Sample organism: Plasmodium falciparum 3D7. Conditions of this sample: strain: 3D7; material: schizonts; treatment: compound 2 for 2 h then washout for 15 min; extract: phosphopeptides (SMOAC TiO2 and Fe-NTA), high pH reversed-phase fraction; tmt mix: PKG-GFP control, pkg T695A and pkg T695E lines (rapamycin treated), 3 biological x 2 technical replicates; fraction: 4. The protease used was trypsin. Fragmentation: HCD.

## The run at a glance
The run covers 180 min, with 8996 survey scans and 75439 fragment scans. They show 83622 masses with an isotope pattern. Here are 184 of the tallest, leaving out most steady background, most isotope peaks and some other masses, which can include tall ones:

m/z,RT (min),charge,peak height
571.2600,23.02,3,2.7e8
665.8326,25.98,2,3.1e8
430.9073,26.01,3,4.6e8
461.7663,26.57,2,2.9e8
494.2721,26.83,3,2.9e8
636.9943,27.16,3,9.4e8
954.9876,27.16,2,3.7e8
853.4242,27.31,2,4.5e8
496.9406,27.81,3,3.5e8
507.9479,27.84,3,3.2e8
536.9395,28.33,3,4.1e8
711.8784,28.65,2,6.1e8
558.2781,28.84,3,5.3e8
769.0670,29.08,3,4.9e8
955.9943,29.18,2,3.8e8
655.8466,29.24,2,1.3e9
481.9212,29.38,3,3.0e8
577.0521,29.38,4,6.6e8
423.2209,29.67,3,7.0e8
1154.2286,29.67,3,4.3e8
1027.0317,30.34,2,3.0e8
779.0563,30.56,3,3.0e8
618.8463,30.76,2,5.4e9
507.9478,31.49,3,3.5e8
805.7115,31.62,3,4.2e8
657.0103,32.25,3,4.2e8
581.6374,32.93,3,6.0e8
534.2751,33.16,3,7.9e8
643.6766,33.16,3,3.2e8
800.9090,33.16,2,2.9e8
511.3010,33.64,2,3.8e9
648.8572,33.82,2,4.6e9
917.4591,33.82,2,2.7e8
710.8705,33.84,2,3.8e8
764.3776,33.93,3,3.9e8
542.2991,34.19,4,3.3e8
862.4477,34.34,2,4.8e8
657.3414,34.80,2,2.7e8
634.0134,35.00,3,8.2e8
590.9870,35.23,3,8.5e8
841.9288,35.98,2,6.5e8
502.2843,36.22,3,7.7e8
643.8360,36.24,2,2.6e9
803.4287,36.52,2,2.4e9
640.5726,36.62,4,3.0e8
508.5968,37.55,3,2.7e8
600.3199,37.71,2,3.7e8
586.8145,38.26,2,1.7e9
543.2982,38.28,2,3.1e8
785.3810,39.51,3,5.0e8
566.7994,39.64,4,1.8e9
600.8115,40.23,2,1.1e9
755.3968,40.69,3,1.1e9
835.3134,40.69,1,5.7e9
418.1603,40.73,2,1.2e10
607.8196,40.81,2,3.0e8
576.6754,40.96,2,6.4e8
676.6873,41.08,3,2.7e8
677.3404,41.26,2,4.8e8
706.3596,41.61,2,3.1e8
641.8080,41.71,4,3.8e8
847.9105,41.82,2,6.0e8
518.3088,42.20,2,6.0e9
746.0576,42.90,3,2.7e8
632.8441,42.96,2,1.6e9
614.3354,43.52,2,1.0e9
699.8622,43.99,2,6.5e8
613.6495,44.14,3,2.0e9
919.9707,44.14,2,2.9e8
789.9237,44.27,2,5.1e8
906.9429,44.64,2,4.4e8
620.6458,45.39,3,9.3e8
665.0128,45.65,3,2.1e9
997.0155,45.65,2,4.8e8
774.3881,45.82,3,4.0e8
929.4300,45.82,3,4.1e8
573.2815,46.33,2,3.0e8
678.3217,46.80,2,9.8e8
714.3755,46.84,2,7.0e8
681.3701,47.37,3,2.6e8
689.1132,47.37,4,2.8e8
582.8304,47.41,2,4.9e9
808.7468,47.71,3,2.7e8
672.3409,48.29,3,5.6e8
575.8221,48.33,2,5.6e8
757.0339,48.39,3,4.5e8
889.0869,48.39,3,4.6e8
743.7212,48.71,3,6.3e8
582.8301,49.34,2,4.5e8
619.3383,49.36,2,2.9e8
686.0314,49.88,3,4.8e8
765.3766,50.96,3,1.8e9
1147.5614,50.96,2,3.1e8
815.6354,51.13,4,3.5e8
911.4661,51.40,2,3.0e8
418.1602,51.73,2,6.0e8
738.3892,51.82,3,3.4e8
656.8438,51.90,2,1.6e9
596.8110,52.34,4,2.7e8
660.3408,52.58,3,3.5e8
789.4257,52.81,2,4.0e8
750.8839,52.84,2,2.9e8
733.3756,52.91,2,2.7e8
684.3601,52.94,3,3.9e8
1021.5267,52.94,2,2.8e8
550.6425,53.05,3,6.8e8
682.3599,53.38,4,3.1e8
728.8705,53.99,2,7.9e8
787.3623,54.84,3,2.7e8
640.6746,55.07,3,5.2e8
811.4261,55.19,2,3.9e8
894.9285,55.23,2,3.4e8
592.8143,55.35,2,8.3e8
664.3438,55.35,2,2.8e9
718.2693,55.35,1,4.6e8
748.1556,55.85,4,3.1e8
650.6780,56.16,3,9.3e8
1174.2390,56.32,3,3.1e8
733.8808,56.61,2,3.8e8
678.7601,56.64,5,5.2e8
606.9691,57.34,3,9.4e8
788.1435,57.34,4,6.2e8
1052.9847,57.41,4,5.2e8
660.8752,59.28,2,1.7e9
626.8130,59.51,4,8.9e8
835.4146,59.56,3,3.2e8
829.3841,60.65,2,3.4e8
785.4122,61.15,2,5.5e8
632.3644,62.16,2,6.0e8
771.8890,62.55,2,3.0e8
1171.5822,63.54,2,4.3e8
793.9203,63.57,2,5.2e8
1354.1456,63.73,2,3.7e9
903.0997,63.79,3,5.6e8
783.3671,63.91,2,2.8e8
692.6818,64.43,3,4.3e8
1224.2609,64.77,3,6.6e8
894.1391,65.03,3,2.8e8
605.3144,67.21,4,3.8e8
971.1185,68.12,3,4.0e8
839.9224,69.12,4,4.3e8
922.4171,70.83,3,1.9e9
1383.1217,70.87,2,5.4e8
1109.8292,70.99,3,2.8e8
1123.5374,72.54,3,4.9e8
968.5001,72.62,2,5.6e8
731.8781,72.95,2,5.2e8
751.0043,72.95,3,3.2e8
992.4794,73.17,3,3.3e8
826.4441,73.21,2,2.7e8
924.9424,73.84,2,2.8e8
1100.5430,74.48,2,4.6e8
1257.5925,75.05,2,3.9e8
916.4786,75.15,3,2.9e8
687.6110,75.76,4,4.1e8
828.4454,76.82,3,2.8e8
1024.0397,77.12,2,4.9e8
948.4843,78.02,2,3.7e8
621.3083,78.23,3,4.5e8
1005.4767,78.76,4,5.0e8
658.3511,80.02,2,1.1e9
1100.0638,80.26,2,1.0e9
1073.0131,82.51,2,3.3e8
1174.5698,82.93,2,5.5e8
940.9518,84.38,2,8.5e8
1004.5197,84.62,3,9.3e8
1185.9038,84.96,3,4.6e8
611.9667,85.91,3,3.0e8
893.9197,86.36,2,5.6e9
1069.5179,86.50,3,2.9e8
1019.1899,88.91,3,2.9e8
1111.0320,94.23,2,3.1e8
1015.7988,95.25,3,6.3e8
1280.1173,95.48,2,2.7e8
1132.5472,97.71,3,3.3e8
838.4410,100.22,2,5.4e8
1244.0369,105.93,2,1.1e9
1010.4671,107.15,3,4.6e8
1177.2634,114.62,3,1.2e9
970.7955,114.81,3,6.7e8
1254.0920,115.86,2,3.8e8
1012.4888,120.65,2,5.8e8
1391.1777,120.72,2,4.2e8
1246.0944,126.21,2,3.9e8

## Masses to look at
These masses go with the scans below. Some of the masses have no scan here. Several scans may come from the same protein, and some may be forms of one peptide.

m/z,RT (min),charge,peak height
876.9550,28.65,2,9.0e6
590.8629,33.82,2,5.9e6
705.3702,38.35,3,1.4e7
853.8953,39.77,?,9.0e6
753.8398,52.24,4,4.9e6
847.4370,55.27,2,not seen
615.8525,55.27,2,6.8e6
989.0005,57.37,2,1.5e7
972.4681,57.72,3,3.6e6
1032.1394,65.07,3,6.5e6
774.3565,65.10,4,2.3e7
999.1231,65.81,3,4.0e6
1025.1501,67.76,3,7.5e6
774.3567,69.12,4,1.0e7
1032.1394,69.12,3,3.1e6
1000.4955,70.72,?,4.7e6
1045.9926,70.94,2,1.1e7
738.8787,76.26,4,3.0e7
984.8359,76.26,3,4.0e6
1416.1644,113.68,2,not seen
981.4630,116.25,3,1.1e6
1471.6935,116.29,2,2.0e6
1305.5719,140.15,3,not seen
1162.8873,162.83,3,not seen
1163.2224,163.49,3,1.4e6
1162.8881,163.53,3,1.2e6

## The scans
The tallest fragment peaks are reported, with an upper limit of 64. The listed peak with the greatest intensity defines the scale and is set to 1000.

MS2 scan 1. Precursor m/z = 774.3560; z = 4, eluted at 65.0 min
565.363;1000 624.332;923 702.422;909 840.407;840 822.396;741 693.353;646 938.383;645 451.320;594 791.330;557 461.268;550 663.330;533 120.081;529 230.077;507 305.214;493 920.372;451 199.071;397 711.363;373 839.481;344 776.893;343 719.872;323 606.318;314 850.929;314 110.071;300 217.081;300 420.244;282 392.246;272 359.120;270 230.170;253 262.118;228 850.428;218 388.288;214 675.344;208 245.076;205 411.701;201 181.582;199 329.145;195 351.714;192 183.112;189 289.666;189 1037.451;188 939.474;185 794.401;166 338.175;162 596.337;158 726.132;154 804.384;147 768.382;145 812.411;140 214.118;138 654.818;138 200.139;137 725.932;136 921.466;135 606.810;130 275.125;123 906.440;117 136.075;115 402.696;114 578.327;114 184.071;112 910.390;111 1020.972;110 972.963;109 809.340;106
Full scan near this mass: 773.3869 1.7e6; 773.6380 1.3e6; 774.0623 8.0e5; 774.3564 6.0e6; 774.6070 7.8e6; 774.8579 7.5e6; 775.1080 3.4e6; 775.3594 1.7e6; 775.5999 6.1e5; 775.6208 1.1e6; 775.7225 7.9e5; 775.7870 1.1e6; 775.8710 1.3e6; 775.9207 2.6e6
Shortlist:
* [TMTpro]-SS[Phospho]YSEVNDEFNINNEEHHNK[TMTpro]: 98%
Source protein: Rhoptry protein (PF3D7_1466900, Q8IKG8)
Fragment ions:
110.07: immonium H
120.08: immonium F
136.08: immonium Y
199.07: internal SE-H2O
214.12: internal VN
217.08: internal SE
230.08: internal ND
245.08: internal DE
262.12: internal FN
275.13: internal HH
305.21: tag ion
329.15: internal VND
351.71: y_3++
359.12: internal NDE
392.25: b_1
420.24: y_4++
451.32: y_1
461.27: b_2-H3PO4
565.36: y_2
624.33: b_3-H3PO4
654.82: y_8-NH3++
663.33: y_8++
702.42: y_3
711.36: b_4-H3PO4
719.87: y_9++
768.38: y_10-NH3++
776.89: y_10++
791.33: b_4-H2O
809.34: b_4
839.48: y_4
840.41: b_5-H3PO4
850.43: y_11++
850.93: y_11++ M+1
906.44: y_12-NH3++
910.39: a_5
920.37: b_5-H2O
938.38: b_5
939.47: b_6-H3PO4
1020.97: y_14-NH3++
1037.45: b_6

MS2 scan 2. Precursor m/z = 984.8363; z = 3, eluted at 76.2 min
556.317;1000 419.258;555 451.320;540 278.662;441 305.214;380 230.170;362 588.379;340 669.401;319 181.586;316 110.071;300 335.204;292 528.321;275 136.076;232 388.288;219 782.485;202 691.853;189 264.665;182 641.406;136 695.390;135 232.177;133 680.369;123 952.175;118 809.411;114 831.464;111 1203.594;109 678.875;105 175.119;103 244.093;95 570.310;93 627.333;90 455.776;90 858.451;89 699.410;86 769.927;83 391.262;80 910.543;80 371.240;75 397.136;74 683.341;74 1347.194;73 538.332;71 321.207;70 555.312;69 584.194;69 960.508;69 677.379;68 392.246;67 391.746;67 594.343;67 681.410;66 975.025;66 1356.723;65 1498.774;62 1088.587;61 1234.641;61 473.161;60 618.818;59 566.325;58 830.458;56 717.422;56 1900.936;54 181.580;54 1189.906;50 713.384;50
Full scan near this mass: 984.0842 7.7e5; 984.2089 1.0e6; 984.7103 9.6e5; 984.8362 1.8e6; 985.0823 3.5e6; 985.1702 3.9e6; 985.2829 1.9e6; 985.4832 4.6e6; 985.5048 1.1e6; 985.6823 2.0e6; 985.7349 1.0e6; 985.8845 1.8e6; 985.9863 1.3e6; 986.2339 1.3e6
Shortlist:
* [TMTpro]-NFNEK[TMTpro]DS[Phospho]LLNEENEHK[TMTpro]: 99%
Source protein: Rhoptry protein (PF3D7_1466900, Q8IKG8)
Fragment ions:
110.07: immonium H
305.21: tag ion
391.26: a_1
419.26: b_1
451.32: y_1
538.33: a_2
566.33: b_2
588.38: y_2
677.38: internal EK[TMTpro]D
678.88: b_6++
680.37: b_3
699.41: y_3-H2O
713.38: b_7-H3PO4++
717.42: y_3
769.93: b_8-H3PO4++
809.41: b_4
831.46: y_4
952.18: prec-H3PO4+++
960.51: y_5
1203.59: y_7
1498.77: y_10-H3PO4

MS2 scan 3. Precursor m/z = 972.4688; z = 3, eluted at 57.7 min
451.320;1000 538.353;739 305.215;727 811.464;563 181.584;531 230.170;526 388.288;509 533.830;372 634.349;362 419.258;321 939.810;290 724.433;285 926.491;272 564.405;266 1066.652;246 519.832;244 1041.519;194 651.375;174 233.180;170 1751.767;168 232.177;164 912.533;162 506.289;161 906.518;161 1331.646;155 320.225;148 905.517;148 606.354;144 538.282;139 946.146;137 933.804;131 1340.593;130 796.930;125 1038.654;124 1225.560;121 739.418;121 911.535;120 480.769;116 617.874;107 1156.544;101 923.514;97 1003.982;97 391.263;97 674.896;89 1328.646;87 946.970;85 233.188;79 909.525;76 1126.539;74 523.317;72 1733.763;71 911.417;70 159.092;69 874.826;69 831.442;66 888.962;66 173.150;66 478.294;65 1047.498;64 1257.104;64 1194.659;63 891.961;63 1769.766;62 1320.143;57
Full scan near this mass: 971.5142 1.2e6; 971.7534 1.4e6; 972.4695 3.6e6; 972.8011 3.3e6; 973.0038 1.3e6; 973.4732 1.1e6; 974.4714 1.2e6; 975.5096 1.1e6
Shortlist:
* [TMTpro]-NSQK[TMTpro]PANEDS[Phospho]DDDSWSK[TMTpro]: 99%
Source protein: AP2 domain transcription factor, putative (PF3D7_1239200, Q8I531)
Fragment ions:
159.09: immonium W
305.22: tag ion
391.26: a_1
419.26: b_1
451.32: y_1
478.29: a_2
506.29: b_2
533.83: b_4++
538.35: y_2
606.35: a_3
617.87: b_6++
634.35: b_3
674.90: b_7++
724.43: y_3
739.42: b_8++
796.93: b_9++
811.46: y_4
831.44: b_10-H3PO4++
888.96: b_11-H3PO4++
926.49: y_5
939.81: prec-H3PO4+++
1003.98: b_13-H3PO4++
1038.65: a_4
1041.52: y_6
1047.50: b_14-H3PO4++
1066.65: b_4
1156.54: y_7
1225.56: y_8-H3PO4
1340.59: y_9-H3PO4
1751.77: y_13-H3PO4

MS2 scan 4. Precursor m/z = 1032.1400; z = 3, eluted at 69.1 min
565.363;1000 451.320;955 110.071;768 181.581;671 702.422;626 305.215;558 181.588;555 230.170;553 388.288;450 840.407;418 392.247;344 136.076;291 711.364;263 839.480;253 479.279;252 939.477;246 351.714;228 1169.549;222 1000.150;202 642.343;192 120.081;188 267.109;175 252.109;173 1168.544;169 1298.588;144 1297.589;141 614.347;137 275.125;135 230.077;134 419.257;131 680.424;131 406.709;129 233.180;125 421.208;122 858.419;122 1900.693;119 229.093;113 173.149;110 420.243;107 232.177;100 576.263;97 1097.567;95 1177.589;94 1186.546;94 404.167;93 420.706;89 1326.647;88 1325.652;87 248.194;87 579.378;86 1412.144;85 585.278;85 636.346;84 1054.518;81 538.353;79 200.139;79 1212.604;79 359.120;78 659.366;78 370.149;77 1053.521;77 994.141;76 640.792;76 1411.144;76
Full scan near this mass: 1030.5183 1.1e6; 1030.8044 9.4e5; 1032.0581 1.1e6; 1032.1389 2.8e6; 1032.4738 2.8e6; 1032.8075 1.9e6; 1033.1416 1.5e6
The same neutral mass as scan 1, in a different charge state, but 4 min later. A modification may sit on another residue here, which would move the fragments between the two sites. Shared peaks include scan 1's b_1, y_1, y_2, y_3, y_3++, y_4 and y_4++.
Shortlist:
* [TMTpro]-SSYS[Phospho]EVNDEFNINNEEHHNK[TMTpro]: 99%
Source protein: Rhoptry protein (PF3D7_1466900, Q8IKG8)
Fragment ions:
110.07: immonium H
120.08: immonium F
136.08: immonium Y
229.09: internal NN
230.08: internal ND
252.11: internal HN
267.11: internal EH
275.13: internal HH
305.22: tag ion
351.71: y_3++
359.12: internal NDE
392.25: b_1
404.17: internal EHH
420.24: y_4++
451.32: y_1
479.28: b_2
565.36: y_2
614.35: a_3
642.34: b_3
702.42: y_3
711.36: b_4-H3PO4
839.48: y_4
840.41: b_5-H3PO4
939.48: b_6-H3PO4
1053.52: b_7-H3PO4
1054.52: b_7-H3PO4 M+1
1097.57: y_6
1168.54: b_8-H3PO4
1169.55: b_8-H3PO4 M+1
1297.59: b_9-H3PO4
1298.59: b_9-H3PO4 M+1
1325.65: y_8
1326.65: y_8 M+1

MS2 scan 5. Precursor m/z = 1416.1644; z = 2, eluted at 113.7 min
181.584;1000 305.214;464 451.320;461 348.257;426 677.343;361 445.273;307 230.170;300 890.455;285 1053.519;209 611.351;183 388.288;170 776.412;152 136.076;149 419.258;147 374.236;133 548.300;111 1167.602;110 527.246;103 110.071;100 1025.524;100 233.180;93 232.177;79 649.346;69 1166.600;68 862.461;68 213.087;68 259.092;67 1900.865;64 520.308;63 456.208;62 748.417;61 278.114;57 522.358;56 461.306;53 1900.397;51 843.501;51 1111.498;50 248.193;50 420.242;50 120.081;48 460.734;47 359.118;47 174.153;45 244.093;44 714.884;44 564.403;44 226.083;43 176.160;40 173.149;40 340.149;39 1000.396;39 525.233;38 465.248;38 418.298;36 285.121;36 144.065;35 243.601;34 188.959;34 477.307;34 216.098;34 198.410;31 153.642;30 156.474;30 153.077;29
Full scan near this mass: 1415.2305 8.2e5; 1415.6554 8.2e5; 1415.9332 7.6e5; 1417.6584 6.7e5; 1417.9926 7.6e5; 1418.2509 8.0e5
Shortlist:
* [TMTpro]-NEEVNYIINEVDS[Phospho]SNDC[Carbamidomethyl]K[TMTpro] selected as M+1: 50%
* [TMTpro]-NEEVNYIINEVDSS[Phospho]NDC[Carbamidomethyl]K[TMTpro] selected as M+1: 45%
Source protein: AP2 domain transcription factor, putative (PF3D7_1239200, Q8I531)
Fragment ions (best match):
136.08: immonium Y
305.21: tag ion
419.26: b_1
451.32: y_1
520.31: a_2
548.30: b_2
611.35: y_2
649.35: a_3
677.34: b_3
748.42: a_4
776.41: b_4
862.46: a_5
890.46: b_5
1025.52: a_6
1053.52: b_6
1111.50: y_7-H3PO4
1166.60: b_7
1167.60: b_7 M+1

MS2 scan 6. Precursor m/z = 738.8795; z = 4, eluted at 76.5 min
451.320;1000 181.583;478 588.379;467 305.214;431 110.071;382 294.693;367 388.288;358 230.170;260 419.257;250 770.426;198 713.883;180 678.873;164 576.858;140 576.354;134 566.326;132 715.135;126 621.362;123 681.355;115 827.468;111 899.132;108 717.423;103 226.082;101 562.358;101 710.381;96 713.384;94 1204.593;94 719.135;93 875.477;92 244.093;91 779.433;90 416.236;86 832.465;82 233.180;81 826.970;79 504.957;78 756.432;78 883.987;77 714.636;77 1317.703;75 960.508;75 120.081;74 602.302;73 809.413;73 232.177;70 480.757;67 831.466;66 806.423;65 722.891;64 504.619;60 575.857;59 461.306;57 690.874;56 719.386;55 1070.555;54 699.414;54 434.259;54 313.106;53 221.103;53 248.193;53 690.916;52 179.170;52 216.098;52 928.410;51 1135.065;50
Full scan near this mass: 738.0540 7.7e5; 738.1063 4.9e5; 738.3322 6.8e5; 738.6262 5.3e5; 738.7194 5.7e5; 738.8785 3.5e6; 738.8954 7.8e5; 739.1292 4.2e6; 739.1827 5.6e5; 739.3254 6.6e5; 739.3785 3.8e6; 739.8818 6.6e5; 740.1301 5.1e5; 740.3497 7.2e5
The same neutral mass as scan 2, at another charge and at about the same time. Recurring here: scan 2's b_2, b_4, b_6++, y_1, y_2, y_3, y_4 and y_5.
Shortlist:
* [TMTpro]-NFNEK[TMTpro]DS[Phospho]LLNEENEHK[TMTpro]: 99%
Source protein: Rhoptry protein (PF3D7_1466900, Q8IKG8)
Fragment ions:
110.07: immonium H
120.08: immonium F
216.10: internal NE-CO
226.08: internal NE-H2O
244.09: internal NE
294.69: y_2++
305.21: tag ion
416.24: y_4++
419.26: b_1
451.32: y_1
480.76: y_5++
566.33: b_2
588.38: y_2
602.30: y_7++
621.36: b_5++
678.87: b_6++
699.41: y_3-H2O
713.38: b_7-H3PO4++
717.42: y_3
809.41: b_4
831.47: y_4
960.51: y_5

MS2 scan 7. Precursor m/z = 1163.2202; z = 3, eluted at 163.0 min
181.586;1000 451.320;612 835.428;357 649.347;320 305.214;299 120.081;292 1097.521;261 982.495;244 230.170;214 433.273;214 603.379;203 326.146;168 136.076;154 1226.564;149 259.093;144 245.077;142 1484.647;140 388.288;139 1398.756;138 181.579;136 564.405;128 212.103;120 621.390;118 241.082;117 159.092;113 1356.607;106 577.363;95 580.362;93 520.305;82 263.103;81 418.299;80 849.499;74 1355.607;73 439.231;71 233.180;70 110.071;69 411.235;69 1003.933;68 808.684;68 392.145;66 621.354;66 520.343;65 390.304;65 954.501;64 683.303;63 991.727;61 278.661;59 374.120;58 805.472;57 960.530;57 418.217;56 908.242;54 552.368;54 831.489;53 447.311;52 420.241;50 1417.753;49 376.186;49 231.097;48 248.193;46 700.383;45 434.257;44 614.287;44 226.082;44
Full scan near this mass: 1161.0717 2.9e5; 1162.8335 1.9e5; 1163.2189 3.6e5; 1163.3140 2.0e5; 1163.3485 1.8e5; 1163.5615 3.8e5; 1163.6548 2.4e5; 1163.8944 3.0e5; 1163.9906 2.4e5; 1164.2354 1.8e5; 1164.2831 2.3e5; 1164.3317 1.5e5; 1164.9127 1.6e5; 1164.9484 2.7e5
Shortlist:
* [TMTpro]-QSEWFDEEEIFDLPNNLEDITS[Phospho]K[TMTpro] selected as M+1: 85%
* another sequence or form: 15%
Source protein: Rhoptry protein (PF3D7_1466900, Q8IKG8)
Fragment ions:
120.08: immonium F
159.09: immonium W
305.21: tag ion
326.15: internal PNN
374.12: internal DEE
376.19: internal IFD
392.15: internal FDE
433.27: b_1
439.23: internal LPNN
451.32: y_1
520.31: b_2
520.34: y_2-H3PO4
621.35: a_3
621.39: y_3-H3PO4
649.35: b_3
683.30: internal PNNLED
835.43: b_4
849.50: y_5-H3PO4
954.50: a_5
982.50: b_5
1097.52: b_6
1226.56: b_7
1355.61: b_8
1356.61: b_8 M+1
1484.65: b_9

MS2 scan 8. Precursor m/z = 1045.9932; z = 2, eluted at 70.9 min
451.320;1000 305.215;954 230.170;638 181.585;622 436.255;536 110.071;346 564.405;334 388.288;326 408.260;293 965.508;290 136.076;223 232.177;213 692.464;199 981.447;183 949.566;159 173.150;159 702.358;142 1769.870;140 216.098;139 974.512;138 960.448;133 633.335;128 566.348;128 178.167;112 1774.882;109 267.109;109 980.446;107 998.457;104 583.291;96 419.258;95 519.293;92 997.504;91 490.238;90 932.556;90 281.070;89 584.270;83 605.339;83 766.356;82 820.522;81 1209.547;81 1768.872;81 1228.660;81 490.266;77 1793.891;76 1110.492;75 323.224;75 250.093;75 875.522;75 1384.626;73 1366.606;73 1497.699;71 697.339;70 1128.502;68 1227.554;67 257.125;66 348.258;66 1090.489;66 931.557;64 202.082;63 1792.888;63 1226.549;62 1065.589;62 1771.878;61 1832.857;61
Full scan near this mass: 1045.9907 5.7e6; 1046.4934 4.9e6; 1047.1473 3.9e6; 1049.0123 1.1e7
Shortlist:
* [TMTpro]-MM[Oxidation]NS[Phospho]YDEQQLK[TMTpro]: 90%
* [TMTpro]-MM[Oxidation]NSY[Phospho]DEQQLK[TMTpro]: 10%
Source protein: AP2 domain transcription factor, putative (PF3D7_1239200, Q8I531)
Fragment ions (best match):
136.08: immonium Y
305.22: tag ion
408.26: a_1
436.26: b_1
451.32: y_1
519.29: b_2-CH4SO
564.41: y_2
583.29: b_2
633.34: b_3-CH4SO
692.46: y_3
697.34: b_3
766.36: b_4-H3PO4
820.52: y_4
931.56: y_5-H2O
949.57: y_5

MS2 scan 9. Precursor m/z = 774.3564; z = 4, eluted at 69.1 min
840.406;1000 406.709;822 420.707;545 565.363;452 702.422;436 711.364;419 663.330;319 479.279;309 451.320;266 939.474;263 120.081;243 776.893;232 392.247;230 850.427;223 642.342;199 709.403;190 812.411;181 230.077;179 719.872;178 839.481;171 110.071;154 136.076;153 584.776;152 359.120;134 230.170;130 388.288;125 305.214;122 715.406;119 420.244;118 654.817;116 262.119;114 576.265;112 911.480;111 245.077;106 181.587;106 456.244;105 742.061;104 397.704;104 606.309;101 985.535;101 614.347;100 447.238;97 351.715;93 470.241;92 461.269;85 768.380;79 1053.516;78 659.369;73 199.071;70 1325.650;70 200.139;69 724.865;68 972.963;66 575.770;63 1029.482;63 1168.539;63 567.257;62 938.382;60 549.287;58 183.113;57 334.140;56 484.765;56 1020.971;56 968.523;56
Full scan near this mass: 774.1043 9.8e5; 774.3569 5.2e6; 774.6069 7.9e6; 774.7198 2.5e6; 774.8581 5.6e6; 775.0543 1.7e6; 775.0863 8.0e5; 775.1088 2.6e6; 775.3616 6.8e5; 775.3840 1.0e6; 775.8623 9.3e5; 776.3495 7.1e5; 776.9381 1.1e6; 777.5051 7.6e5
Same precursor as scan 1, but 4 min later. A modification may sit on another residue here, which would move the fragments between the two sites. Recurring here: scan 1's y_3, y_3++, y_4, y_4++, y_8++, y_9++, y_10++ and y_11++.
Shortlist:
* [TMTpro]-SSYS[Phospho]EVNDEFNINNEEHHNK[TMTpro]: 99%
Source protein: Rhoptry protein (PF3D7_1466900, Q8IKG8)
Fragment ions:
110.07: immonium H
120.08: immonium F
136.08: immonium Y
230.08: internal ND
245.08: internal DE
262.12: internal FN
305.21: tag ion
351.72: y_3++
359.12: internal NDE
392.25: b_1
420.24: y_4++
451.32: y_1
461.27: b_2-H2O
479.28: b_2
484.77: y_5++
549.29: y_6++
565.36: y_2
606.31: y_7++
614.35: a_3
642.34: b_3
654.82: y_8-NH3++
663.33: y_8++
702.42: y_3
711.36: b_4-H3PO4
719.87: y_9++
768.38: y_10-NH3++
776.89: y_10++
839.48: y_4
840.41: b_5-H3PO4
850.43: y_11++
938.38: b_5
939.47: b_6-H3PO4
968.52: y_5
1020.97: y_14-NH3++
1029.48: y_14++
1053.52: b_7-H3PO4
1168.54: b_8-H3PO4
1325.65: y_8

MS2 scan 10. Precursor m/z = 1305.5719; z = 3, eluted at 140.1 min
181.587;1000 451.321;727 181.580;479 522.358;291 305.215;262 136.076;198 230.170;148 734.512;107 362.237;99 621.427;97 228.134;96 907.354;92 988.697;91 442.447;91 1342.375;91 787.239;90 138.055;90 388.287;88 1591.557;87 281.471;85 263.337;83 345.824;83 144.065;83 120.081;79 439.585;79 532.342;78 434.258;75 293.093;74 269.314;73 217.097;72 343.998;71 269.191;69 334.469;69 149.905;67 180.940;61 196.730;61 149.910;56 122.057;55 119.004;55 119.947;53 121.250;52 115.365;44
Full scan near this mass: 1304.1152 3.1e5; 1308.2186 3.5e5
Shortlist: unassigned

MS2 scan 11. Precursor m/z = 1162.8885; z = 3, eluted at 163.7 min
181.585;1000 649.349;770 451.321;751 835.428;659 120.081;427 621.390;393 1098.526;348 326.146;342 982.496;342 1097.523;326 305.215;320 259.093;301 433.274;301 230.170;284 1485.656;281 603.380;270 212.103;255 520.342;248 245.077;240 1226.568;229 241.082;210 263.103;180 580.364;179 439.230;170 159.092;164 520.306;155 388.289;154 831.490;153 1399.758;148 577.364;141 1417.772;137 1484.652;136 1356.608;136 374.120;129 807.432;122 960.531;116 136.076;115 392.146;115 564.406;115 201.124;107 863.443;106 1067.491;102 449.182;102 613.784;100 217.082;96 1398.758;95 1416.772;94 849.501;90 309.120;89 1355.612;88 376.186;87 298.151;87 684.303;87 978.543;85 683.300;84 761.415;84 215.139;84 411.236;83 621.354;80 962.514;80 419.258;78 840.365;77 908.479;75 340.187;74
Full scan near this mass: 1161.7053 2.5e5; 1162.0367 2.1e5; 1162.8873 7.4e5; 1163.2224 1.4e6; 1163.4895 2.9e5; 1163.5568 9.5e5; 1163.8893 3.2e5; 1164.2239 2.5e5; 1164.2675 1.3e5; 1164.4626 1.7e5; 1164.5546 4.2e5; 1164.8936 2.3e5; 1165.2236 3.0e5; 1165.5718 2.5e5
Shortlist:
* [TMTpro]-QSEWFDEEEIFDLPNNLEDITS[Phospho]K[TMTpro]: 98%
Source protein: Rhoptry protein (PF3D7_1466900, Q8IKG8)
Fragment ions:
120.08: immonium F
159.09: immonium W
212.10: internal PN
215.14: internal IT
217.08: internal SE
241.08: internal EE-H2O
245.08: internal DE
259.09: internal EE
263.10: internal FD
305.22: tag ion
326.15: internal PNN
374.12: internal DEE
376.19: internal IFD
392.15: internal FDE
433.27: b_1
439.23: internal LPNN
449.18: internal WFD
451.32: y_1
520.31: b_2
520.34: y_2-H3PO4
621.35: a_3
621.39: y_3-H3PO4
649.35: b_3
683.30: internal PNNLED
807.43: a_4
835.43: b_4
849.50: y_5-H3PO4
978.54: y_6-H3PO4
982.50: b_5
1097.52: b_6
1098.53: b_6 M+1
1226.57: b_7
1355.61: b_8
1356.61: b_8 M+1
1416.77: y_10-H3PO4
1417.77: y_10-H3PO4 M+1
1484.65: b_9

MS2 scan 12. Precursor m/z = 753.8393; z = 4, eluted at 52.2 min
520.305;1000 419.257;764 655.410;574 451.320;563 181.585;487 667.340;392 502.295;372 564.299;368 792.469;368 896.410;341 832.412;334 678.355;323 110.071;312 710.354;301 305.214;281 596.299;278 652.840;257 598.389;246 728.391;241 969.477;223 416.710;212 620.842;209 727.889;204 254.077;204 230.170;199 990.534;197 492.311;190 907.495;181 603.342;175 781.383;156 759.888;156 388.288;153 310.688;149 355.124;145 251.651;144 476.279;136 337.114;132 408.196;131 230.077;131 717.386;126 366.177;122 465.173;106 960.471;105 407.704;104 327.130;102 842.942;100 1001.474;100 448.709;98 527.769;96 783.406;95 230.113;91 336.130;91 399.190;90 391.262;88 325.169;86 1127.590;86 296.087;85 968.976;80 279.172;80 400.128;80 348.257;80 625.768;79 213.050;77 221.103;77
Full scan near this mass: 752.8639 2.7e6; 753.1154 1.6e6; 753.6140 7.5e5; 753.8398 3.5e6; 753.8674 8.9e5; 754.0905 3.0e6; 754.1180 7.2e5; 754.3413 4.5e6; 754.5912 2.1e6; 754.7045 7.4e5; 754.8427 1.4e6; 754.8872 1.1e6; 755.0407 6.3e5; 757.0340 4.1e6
Shortlist:
* [TMTpro]-NTM[Oxidation]NDSS[Phospho]DTQVDIHM[Oxidation]DHGFK[TMTpro]: 45%
* [TMTpro]-NTM[Oxidation]NDS[Phospho]SDTQVDIHM[Oxidation]DHGFK[TMTpro]: 40%
* [TMTpro]-NTM[Oxidation]NDSSDT[Phospho]QVDIHM[Oxidation]DHGFK[TMTpro]: 15%
Source protein: AP2 domain transcription factor, putative (PF3D7_1239200, Q8I531)
Fragment ions (best match):
110.07: immonium H
230.08: internal ND
230.11: internal TQ
305.21: tag ion
366.18: internal DIH
391.26: a_1
400.13: internal HM[Oxidation]D
419.26: b_1
451.32: y_1
492.31: a_2
502.30: b_2-H2O
520.31: b_2
527.77: y_6++
564.30: y_7-CH4SO++
596.30: y_7++
598.39: y_2
603.34: b_3-CH4SO
620.84: y_8-CH4SO++
652.84: y_8++
655.41: y_3
667.34: b_3
678.36: y_9-CH4SO++
710.35: y_9++
717.39: b_4-CH4SO
727.89: y_10-CH4SO++
728.39: y_10-CH4SO++ M+1
759.89: y_10++
781.38: b_4
792.47: y_4
832.41: b_5-CH4SO
896.41: b_5
907.50: y_5
990.53: y_6-CH4SO
1127.59: y_7-CH4SO

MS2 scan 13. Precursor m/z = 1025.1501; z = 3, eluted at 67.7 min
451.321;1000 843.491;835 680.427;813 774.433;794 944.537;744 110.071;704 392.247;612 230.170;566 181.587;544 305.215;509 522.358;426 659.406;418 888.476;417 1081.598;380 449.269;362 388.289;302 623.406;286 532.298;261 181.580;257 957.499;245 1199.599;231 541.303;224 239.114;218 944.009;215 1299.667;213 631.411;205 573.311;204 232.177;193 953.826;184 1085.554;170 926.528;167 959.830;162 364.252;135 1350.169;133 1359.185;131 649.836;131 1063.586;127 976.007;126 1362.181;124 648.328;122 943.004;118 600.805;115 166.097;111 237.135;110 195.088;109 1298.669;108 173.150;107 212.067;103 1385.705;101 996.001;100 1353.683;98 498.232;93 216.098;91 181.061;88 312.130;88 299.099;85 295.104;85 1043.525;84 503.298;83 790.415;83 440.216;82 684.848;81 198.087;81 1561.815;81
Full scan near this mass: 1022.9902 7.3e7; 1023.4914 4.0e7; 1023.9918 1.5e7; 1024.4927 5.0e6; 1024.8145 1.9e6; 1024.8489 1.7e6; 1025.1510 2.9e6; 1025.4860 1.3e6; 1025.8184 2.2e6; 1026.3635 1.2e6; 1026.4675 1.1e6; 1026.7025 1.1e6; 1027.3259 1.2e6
Shortlist:
* [TMTpro]-SGPLDNS[Phospho]QNVSQS[Phospho]NVHTYGTAK[TMTpro] selected as M+1: 70%
* [TMTpro]-SGPLDNS[Phospho]QNVS[Phospho]QSNVHTYGTAK[TMTpro] selected as M+1: 30%
Source protein: AP2 domain transcription factor, putative (PF3D7_1239200, Q8I531)
Fragment ions (best match):
110.07: immonium H
198.09: internal SQ-H2O
216.10: internal SQ
237.14: internal VH
239.11: internal HT
305.22: tag ion
364.25: a_1
392.25: b_1
440.22: internal PLDN
449.27: b_2
451.32: y_1
522.36: y_2
532.30: y_7-H2O++
541.30: y_7++
623.41: y_3
631.41: a_4
659.41: b_4
680.43: y_4
774.43: b_5
843.49: y_5
888.48: b_6
926.53: y_6-H2O
944.54: y_6
957.50: b_7-H3PO4
1063.59: y_7-H2O
1081.60: y_7
1085.55: b_8-H3PO4
1199.60: b_9-H3PO4
1298.67: b_10-H3PO4
1299.67: b_10-H3PO4 M+1
1385.71: b_11-H3PO4

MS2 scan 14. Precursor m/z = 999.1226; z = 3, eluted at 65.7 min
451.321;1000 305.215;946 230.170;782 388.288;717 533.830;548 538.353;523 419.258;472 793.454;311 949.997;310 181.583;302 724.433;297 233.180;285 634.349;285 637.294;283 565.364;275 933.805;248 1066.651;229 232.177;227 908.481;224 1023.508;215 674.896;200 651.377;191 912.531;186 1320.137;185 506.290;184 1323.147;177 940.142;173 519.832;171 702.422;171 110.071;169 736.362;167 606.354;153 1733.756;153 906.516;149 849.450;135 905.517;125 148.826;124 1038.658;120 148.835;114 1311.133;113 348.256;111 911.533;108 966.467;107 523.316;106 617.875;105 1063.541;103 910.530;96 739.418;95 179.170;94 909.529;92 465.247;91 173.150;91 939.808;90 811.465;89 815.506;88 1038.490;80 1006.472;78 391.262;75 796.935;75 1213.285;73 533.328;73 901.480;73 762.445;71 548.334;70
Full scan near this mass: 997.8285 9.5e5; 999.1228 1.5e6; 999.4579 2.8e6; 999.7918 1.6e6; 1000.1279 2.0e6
Compared with scan 3, this peptide measures about 79.96 Da heavier. Recurring here: that scan's b_4++, b_6++, b_7++, b_8++, b_9++, y_1, y_2 and y_3.
Shortlist:
* [TMTpro]-NSQK[TMTpro]PANEDS[Phospho]DDDS[Phospho]WSK[TMTpro]: 99%
Source protein: AP2 domain transcription factor, putative (PF3D7_1239200, Q8I531)
Fragment ions:
305.22: tag ion
391.26: a_1
419.26: b_1
451.32: y_1
506.29: b_2
533.83: b_4++
538.35: y_2
606.35: a_3
617.88: b_6++
634.35: b_3
674.90: b_7++
724.43: y_3
739.42: b_8++
793.45: y_4-H3PO4
796.94: b_9++
908.48: y_5-H3PO4
966.47: prec-H3PO4+++
1023.51: y_6-H3PO4
1038.66: a_4
1066.65: b_4

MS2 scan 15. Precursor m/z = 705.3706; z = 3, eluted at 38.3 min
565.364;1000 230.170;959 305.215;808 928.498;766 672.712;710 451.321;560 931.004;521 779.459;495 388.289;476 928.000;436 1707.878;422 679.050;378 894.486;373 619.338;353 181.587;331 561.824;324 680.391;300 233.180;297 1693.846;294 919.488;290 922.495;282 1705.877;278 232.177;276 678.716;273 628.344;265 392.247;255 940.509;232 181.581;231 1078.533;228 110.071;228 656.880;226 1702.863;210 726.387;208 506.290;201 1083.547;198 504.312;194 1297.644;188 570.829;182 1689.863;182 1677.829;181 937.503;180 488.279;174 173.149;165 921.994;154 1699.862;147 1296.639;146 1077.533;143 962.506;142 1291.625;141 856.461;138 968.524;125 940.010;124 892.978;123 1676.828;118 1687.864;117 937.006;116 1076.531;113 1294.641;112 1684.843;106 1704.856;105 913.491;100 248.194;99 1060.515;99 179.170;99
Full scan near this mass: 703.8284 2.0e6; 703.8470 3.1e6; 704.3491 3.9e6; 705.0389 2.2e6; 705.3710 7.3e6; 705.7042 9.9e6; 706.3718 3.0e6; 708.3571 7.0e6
Shortlist:
* [TMTpro]-SNK[TMTpro]S[Phospho]DDVDNK[TMTpro]: 99%
Source protein: AP2 domain transcription factor, putative (PF3D7_1239200, Q8I531)
Fragment ions:
305.22: tag ion
392.25: b_1
451.32: y_1
488.28: b_2-H2O
504.31: b_4-H3PO4++
506.29: b_2
561.82: b_5-H3PO4++
565.36: y_2
619.34: b_6-H3PO4++
672.71: prec-H3PO4+++
680.39: y_3
726.39: b_8-H3PO4++
779.46: y_4
894.49: y_5
1078.53: y_7-H3PO4
1704.86: y_9-H2O

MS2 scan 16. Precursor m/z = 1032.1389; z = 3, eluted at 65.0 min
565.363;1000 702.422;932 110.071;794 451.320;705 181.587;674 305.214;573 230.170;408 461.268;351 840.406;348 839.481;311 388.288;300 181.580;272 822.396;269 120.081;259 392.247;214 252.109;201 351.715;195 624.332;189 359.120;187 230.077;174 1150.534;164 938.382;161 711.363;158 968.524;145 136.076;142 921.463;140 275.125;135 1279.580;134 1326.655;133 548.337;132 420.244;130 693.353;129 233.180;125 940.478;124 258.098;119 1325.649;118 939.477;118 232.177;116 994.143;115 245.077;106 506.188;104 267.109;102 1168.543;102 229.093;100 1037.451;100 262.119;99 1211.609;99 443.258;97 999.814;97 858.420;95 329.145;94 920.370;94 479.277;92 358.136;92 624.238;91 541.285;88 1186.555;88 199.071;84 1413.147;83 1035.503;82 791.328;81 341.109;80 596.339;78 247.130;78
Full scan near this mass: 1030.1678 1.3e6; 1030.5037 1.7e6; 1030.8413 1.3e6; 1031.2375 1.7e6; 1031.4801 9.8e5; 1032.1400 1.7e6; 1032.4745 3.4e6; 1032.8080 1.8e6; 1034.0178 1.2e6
Same neutral mass as scan 1, at another charge and at about the same time. The peaks in common include scan 1's b_5, b_6, y_1, y_2, y_3, y_3++, y_4 and y_4++.
Shortlist:
* [TMTpro]-SS[Phospho]YSEVNDEFNINNEEHHNK[TMTpro]: 85%
* [TMTpro]-SSYS[Phospho]EVNDEFNINNEEHHNK[TMTpro]: 15%
Source protein: Rhoptry protein (PF3D7_1466900, Q8IKG8)
Fragment ions (best match):
110.07: immonium H
120.08: immonium F
136.08: immonium Y
229.09: internal NN
230.08: internal ND
245.08: internal DE
247.13: internal HH-CO
252.11: internal HN
262.12: internal FN
267.11: internal EH
275.13: internal HH
305.21: tag ion
329.15: internal VND
341.11: internal NDE-H2O
351.72: y_3++
358.14: internal NNE
359.12: internal NDE
392.25: b_1
420.24: y_4++
451.32: y_1
461.27: b_2-H3PO4
506.19: internal NDEF
548.34: y_2-NH3
565.36: y_2
624.33: b_3-H3PO4
702.42: y_3
711.36: b_4-H3PO4
791.33: b_4-H2O
839.48: y_4
840.41: b_5-H3PO4
920.37: b_5-H2O
938.38: b_5
939.48: b_6-H3PO4
940.48: b_6-H3PO4 M+1
968.52: y_5
1037.45: b_6
1168.54: b_8-H3PO4
1211.61: y_7
1325.65: y_8
1326.66: y_8 M+1

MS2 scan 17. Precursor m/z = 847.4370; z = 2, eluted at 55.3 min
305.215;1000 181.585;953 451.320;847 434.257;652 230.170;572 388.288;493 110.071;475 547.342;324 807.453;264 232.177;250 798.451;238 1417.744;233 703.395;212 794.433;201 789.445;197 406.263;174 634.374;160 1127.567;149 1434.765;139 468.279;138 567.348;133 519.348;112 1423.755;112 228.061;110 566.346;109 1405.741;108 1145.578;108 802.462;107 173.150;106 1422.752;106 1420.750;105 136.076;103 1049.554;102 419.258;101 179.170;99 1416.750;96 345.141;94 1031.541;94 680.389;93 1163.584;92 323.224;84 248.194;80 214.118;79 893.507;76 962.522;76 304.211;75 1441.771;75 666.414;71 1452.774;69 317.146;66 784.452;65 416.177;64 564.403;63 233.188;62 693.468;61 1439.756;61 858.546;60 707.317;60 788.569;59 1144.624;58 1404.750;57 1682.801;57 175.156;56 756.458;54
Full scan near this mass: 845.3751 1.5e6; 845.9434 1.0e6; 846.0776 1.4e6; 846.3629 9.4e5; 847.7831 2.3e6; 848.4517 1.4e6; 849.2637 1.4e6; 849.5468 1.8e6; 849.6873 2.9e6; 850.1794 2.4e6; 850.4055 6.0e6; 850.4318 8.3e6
Shortlist:
* [TMTpro]-ELSS[Phospho]VNNDK[TMTpro]: 99%
Source protein: Origin recognition complex subunit 3 (PF3D7_1029900, Q8IJA6)
Fragment ions:
305.22: tag ion
406.26: a_1
434.26: b_1
451.32: y_1
519.35: a_2
547.34: b_2
566.35: y_2
634.37: b_3
680.39: y_3
703.40: b_4-H3PO4
794.43: y_4
798.45: prec-H3PO4++
802.46: b_5-H3PO4
893.51: y_5
962.52: y_6-H3PO4
1049.55: y_7-H3PO4
1145.58: b_8-H3PO4

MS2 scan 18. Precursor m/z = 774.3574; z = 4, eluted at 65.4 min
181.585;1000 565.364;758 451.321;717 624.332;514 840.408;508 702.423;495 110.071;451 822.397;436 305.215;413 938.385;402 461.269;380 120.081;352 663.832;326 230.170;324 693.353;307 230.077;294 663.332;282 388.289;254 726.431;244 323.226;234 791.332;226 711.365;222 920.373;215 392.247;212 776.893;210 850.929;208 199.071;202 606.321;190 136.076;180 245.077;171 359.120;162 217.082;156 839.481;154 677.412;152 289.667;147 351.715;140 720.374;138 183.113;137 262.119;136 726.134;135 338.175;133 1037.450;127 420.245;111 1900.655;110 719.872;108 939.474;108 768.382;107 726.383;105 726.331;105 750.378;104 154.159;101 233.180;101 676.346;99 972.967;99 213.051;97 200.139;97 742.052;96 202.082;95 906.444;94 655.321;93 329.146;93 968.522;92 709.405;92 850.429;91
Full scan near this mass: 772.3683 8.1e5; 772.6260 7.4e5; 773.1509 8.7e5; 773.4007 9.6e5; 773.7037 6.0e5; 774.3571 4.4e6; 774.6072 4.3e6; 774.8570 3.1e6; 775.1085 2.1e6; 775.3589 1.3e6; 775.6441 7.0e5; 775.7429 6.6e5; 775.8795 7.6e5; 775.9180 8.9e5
The same neutral mass as scan 4, at another charge, but 4 min earlier. A modification may sit on another residue here, which would move the fragments between the two sites. Shared peaks include that scan's b_1, y_1, y_2, y_3, y_3++, y_4 and y_4++.
Shortlist:
* [TMTpro]-SS[Phospho]YSEVNDEFNINNEEHHNK[TMTpro]: 98%
Source protein: Rhoptry protein (PF3D7_1466900, Q8IKG8)
Fragment ions:
110.07: immonium H
120.08: immonium F
136.08: immonium Y
199.07: internal SE-H2O
202.08: internal ND-CO
217.08: internal SE
230.08: internal ND
245.08: internal DE
262.12: internal FN
305.22: tag ion
329.15: internal VND
351.72: y_3++
359.12: internal NDE
392.25: b_1
420.25: y_4++
451.32: y_1
461.27: b_2-H3PO4
565.36: y_2
624.33: b_3-H3PO4
663.33: y_8++
663.83: y_8++ M+1
702.42: y_3
711.37: b_4-H3PO4
719.87: y_9++
720.37: y_9++ M+1
768.38: y_10-NH3++
776.89: y_10++
791.33: b_4-H2O
839.48: y_4
840.41: b_5-H3PO4
850.43: y_11++
906.44: y_12-NH3++
920.37: b_5-H2O
938.39: b_5
939.47: b_6-H3PO4
968.52: y_5
1037.45: b_6

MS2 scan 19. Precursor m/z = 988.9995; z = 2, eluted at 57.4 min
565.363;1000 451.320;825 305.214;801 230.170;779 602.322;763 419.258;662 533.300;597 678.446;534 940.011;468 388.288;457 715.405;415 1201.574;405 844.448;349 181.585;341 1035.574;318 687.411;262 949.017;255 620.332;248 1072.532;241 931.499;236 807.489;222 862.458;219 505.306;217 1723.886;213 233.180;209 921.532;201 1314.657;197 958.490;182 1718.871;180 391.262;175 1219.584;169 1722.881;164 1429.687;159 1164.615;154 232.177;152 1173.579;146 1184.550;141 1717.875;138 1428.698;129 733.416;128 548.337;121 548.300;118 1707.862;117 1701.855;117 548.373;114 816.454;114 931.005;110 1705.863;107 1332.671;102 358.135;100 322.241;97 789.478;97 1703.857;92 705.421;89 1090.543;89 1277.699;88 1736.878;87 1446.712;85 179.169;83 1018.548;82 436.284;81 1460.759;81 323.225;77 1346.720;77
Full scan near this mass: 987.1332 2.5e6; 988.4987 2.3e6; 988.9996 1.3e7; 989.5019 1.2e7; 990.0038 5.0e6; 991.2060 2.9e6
Shortlist:
* [TMTpro]-NNS[Phospho]LENNEINK[TMTpro]: 99%
Source protein: Rhoptry protein (PF3D7_1466900, Q8IKG8)
Fragment ions:
305.21: tag ion
358.14: internal ENN
391.26: a_1
419.26: b_1
451.32: y_1
505.31: a_2
533.30: b_2
548.34: y_2-NH3
565.36: y_2
602.32: b_3-H3PO4
678.45: y_3
715.41: b_4-H3PO4
789.48: y_4-H2O
807.49: y_4
844.45: b_5-H3PO4
921.53: y_5
940.01: prec-H3PO4++
958.49: b_6-H3PO4
1018.55: y_6-NH3
1035.57: y_6
1072.53: b_7-H3PO4
1164.62: y_7
1201.57: b_8-H3PO4
1277.70: y_8
1314.66: b_9-H3PO4
1346.72: y_9-H3PO4
1428.70: b_10-H3PO4
1460.76: y_10-H3PO4

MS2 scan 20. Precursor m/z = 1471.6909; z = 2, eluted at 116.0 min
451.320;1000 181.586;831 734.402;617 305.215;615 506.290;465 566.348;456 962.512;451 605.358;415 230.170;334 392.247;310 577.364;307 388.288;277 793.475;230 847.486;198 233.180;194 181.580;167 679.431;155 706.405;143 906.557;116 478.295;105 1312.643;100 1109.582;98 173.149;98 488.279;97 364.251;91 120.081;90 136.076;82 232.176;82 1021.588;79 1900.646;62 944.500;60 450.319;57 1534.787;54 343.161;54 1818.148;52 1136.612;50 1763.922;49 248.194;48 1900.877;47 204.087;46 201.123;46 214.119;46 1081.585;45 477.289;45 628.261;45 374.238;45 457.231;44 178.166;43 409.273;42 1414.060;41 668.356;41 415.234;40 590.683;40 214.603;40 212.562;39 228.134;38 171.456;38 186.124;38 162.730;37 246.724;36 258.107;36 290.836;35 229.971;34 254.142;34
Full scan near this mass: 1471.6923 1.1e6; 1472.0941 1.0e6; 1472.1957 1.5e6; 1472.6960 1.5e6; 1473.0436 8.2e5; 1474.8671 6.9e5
Shortlist:
* [TMTpro]-SNVELDFSDNVS[Phospho]DDDINIDK[TMTpro]: 55%
* [TMTpro]-SNVELDFS[Phospho]DNVSDDDINIDK[TMTpro]: 40%
Source protein: Rhoptry protein (PF3D7_1466900, Q8IKG8)
Fragment ions (best match):
120.08: immonium F
186.12: internal NV-CO
214.12: internal NV
228.13: internal IN
305.22: tag ion
343.16: internal NVE
364.25: a_1
392.25: b_1
451.32: y_1
457.23: internal VELD
478.30: a_2
488.28: b_2-H2O
506.29: b_2
566.35: y_2
577.36: a_3
605.36: b_3
679.43: y_3
706.41: a_4
734.40: b_4
793.48: y_4
847.49: b_5
906.56: y_5
944.50: b_6-H2O
962.51: b_6
1021.59: y_6
1081.59: a_7
1109.58: b_7
1136.61: y_7

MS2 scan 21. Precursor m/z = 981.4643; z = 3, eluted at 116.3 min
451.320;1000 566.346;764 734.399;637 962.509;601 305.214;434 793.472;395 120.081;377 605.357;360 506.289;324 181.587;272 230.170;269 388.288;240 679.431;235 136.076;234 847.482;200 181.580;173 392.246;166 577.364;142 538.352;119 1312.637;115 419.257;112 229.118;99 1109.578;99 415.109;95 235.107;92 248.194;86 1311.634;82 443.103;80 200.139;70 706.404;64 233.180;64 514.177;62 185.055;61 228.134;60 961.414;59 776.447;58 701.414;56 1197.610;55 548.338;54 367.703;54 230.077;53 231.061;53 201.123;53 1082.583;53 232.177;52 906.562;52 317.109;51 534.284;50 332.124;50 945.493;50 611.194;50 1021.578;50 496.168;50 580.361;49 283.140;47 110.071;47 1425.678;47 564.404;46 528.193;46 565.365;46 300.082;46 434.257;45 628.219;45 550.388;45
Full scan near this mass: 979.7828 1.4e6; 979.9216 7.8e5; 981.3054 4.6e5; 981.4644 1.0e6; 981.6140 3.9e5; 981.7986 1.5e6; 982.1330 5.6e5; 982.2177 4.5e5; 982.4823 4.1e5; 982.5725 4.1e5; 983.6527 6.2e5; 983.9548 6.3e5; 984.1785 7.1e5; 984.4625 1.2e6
Shortlist:
* [TMTpro]-SNVELDFSDNVS[Phospho]DDDINIDK[TMTpro]: 98%
Source protein: Rhoptry protein (PF3D7_1466900, Q8IKG8)
Fragment ions:
120.08: immonium F
200.14: internal IN-CO
201.12: internal VE-CO
228.13: internal IN
229.12: internal VE
230.08: internal DN
231.06: internal DD
235.11: internal FS
305.21: tag ion
317.11: internal SDN
392.25: b_1
451.32: y_1
506.29: b_2
548.34: y_2-H2O
566.35: y_2
577.36: a_3
605.36: b_3
679.43: y_3
706.40: a_4
734.40: b_4
776.45: y_4-NH3
793.47: y_4
847.48: b_5
906.56: y_5
962.51: b_6
1021.58: y_6
1109.58: b_7
1311.63: b_9
1312.64: b_9 M+1
1425.68: b_10

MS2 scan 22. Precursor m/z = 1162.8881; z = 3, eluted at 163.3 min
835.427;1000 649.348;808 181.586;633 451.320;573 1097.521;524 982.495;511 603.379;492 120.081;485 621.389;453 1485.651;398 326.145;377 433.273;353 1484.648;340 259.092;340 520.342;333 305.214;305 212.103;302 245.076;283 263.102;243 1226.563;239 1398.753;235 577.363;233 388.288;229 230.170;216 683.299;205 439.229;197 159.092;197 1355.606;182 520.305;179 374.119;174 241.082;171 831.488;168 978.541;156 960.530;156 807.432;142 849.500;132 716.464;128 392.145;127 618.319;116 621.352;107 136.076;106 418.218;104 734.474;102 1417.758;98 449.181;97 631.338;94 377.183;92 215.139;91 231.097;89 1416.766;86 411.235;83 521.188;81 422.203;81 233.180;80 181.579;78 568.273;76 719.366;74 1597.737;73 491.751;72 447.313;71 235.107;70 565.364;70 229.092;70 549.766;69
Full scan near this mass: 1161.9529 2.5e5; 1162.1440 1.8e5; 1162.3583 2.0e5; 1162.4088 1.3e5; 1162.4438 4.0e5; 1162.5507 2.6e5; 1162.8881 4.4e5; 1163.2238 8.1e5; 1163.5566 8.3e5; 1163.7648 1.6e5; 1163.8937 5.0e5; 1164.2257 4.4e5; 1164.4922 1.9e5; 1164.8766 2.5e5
The same precursor as scan 11 and at about the same time. Recurring here: that scan's b_3, b_4, b_5, b_6, b_7, b_8, b_9 and y_1.
Shortlist:
* [TMTpro]-QSEWFDEEEIFDLPNNLEDITS[Phospho]K[TMTpro]: 99%
Source protein: Rhoptry protein (PF3D7_1466900, Q8IKG8)
Fragment ions:
120.08: immonium F
159.09: immonium W
212.10: internal PN
215.14: internal IT
229.09: internal NN
231.10: internal EE-CO
235.11: internal FD-CO
241.08: internal EE-H2O
245.08: internal DE
259.09: internal EE
263.10: internal FD
305.21: tag ion
326.15: internal PNN
374.12: internal DEE
392.15: internal FDE
433.27: b_1
439.23: internal LPNN
449.18: internal WFD
451.32: y_1
520.31: b_2
520.34: y_2-H3PO4
521.19: internal FDEE
568.27: internal PNNLE
618.32: y_2
621.35: a_3
621.39: y_3-H3PO4
631.34: b_3-H2O
649.35: b_3
683.30: internal PNNLED
719.37: y_3
734.47: y_4-H3PO4
807.43: a_4
835.43: b_4
849.50: y_5-H3PO4
978.54: y_6-H3PO4
982.50: b_5
1097.52: b_6
1226.56: b_7
1355.61: b_8
1416.77: y_10-H3PO4
1417.76: y_10-H3PO4 M+1
1484.65: b_9
1485.65: b_9 M+1
1597.74: b_10

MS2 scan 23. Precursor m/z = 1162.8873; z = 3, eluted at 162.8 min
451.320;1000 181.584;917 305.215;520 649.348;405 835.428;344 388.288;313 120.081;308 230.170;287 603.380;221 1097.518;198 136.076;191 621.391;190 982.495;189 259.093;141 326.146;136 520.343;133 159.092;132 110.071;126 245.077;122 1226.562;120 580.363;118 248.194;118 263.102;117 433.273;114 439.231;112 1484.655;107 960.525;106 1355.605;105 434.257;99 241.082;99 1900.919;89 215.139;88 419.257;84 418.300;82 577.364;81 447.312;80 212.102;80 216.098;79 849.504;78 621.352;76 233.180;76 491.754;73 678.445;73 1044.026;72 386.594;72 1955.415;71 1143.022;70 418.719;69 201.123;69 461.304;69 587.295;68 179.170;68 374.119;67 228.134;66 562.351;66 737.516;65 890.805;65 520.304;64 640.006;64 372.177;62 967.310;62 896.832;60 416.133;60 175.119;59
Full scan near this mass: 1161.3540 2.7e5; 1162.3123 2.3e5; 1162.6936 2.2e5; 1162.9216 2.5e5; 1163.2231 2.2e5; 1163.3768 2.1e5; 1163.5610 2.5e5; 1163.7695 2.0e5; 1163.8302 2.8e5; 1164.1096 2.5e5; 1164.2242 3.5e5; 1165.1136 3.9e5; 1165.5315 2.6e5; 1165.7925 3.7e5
Same precursor as scan 22 and at about the same time. The peaks in common include scan 22's b_3, b_4, b_5, b_6, b_7, b_8, b_9 and y_1.
Shortlist:
* [TMTpro]-QSEWFDEEEIFDLPNNLEDITS[Phospho]K[TMTpro]: 95%
Source protein: Rhoptry protein (PF3D7_1466900, Q8IKG8)
Fragment ions:
120.08: immonium F
159.09: immonium W
305.22: tag ion
326.15: internal PNN
372.18: internal EEI
374.12: internal DEE
433.27: b_1
439.23: internal LPNN
451.32: y_1
520.30: b_2
520.34: y_2-H3PO4
621.35: a_3
621.39: y_3-H3PO4
649.35: b_3
835.43: b_4
849.50: y_5-H3PO4
982.50: b_5
1097.52: b_6
1226.56: b_7
1355.61: b_8
1484.66: b_9

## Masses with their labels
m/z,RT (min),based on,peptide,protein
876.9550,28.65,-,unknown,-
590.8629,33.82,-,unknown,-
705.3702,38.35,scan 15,[TMTpro]-SNK[TMTpro]S[Phospho]DDVDNK[TMTpro],"AP2 domain transcription factor, putative (Q8I531)"
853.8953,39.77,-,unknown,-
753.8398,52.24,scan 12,[TMTpro]-NTM[Oxidation]NDSS[Phospho]DTQVDIHM[Oxidation]DHGFK[TMTpro] (site uncertain),"AP2 domain transcription factor, putative (Q8I531)"
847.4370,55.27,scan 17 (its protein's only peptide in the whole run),[TMTpro]-ELSS[Phospho]VNNDK[TMTpro],Origin recognition complex subunit 3 (Q8IJA6) (rests on one peptide)
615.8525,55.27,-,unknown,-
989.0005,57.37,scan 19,[TMTpro]-NNS[Phospho]LENNEINK[TMTpro],Rhoptry protein (Q8IKG8)
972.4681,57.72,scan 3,[TMTpro]-NSQK[TMTpro]PANEDS[Phospho]DDDSWSK[TMTpro],"AP2 domain transcription factor, putative (Q8I531)"
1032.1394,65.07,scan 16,[TMTpro]-SS[Phospho]YSEVNDEFNINNEEHHNK[TMTpro] (site uncertain),Rhoptry protein (Q8IKG8)
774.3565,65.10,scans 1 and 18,[TMTpro]-SS[Phospho]YSEVNDEFNINNEEHHNK[TMTpro],Rhoptry protein (Q8IKG8)
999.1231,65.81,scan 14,[TMTpro]-NSQK[TMTpro]PANEDS[Phospho]DDDS[Phospho]WSK[TMTpro],"AP2 domain transcription factor, putative (Q8I531)"
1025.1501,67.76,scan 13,[TMTpro]-SGPLDNS[Phospho]QNVSQS[Phospho]NVHTYGTAK[TMTpro] selected as M+1 (site uncertain),"AP2 domain transcription factor, putative (Q8I531)"
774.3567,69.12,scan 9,[TMTpro]-SSYS[Phospho]EVNDEFNINNEEHHNK[TMTpro],Rhoptry protein (Q8IKG8)
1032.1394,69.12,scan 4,[TMTpro]-SSYS[Phospho]EVNDEFNINNEEHHNK[TMTpro],Rhoptry protein (Q8IKG8)
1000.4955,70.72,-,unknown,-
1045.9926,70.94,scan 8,[TMTpro]-MM[Oxidation]NS[Phospho]YDEQQLK[TMTpro] (site uncertain),"AP2 domain transcription factor, putative (Q8I531)"
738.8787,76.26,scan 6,[TMTpro]-NFNEK[TMTpro]DS[Phospho]LLNEENEHK[TMTpro],Rhoptry protein (Q8IKG8)
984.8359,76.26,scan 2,[TMTpro]-NFNEK[TMTpro]DS[Phospho]LLNEENEHK[TMTpro],Rhoptry protein (Q8IKG8)
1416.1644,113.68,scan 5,[TMTpro]-NEEVNYIINEVDS[Phospho]SNDC[Carbamidomethyl]K[TMTpro] selected as M+1 (site uncertain),"AP2 domain transcription factor, putative (Q8I531)"
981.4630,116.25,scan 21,[TMTpro]-SNVELDFSDNVS[Phospho]DDDINIDK[TMTpro],Rhoptry protein (Q8IKG8)
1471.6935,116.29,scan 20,[TMTpro]-SNVELDFSDNVS[Phospho]DDDINIDK[TMTpro] (site uncertain),Rhoptry protein (Q8IKG8)
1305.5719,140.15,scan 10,unknown,-
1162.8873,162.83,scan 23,[TMTpro]-QSEWFDEEEIFDLPNNLEDITS[Phospho]K[TMTpro],Rhoptry protein (Q8IKG8)
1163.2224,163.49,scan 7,[TMTpro]-QSEWFDEEEIFDLPNNLEDITS[Phospho]K[TMTpro] selected as M+1,Rhoptry protein (Q8IKG8)
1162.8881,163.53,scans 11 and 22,[TMTpro]-QSEWFDEEEIFDLPNNLEDITS[Phospho]K[TMTpro],Rhoptry protein (Q8IKG8)

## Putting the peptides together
- Scans 1, 2, 4, 6, 7, 9, 11, 16, 18, 19, 20, 21, 22 and 23: 5 peptides of Rhoptry protein (PF3D7_1466900, Q8IKG8). These scans cover residues 12-31, 79-112, 246-265 and 312-327 of its 1416 residues.
- Scans 3, 5, 8, 12, 13, 14 and 15: 6 peptides of AP2 domain transcription factor, putative (PF3D7_1239200, Q8I531). These scans cover residues 27-44, 111-120, 935-954, 1887-1897, 1988-2009 and 2338-2354 of its 2577 residues.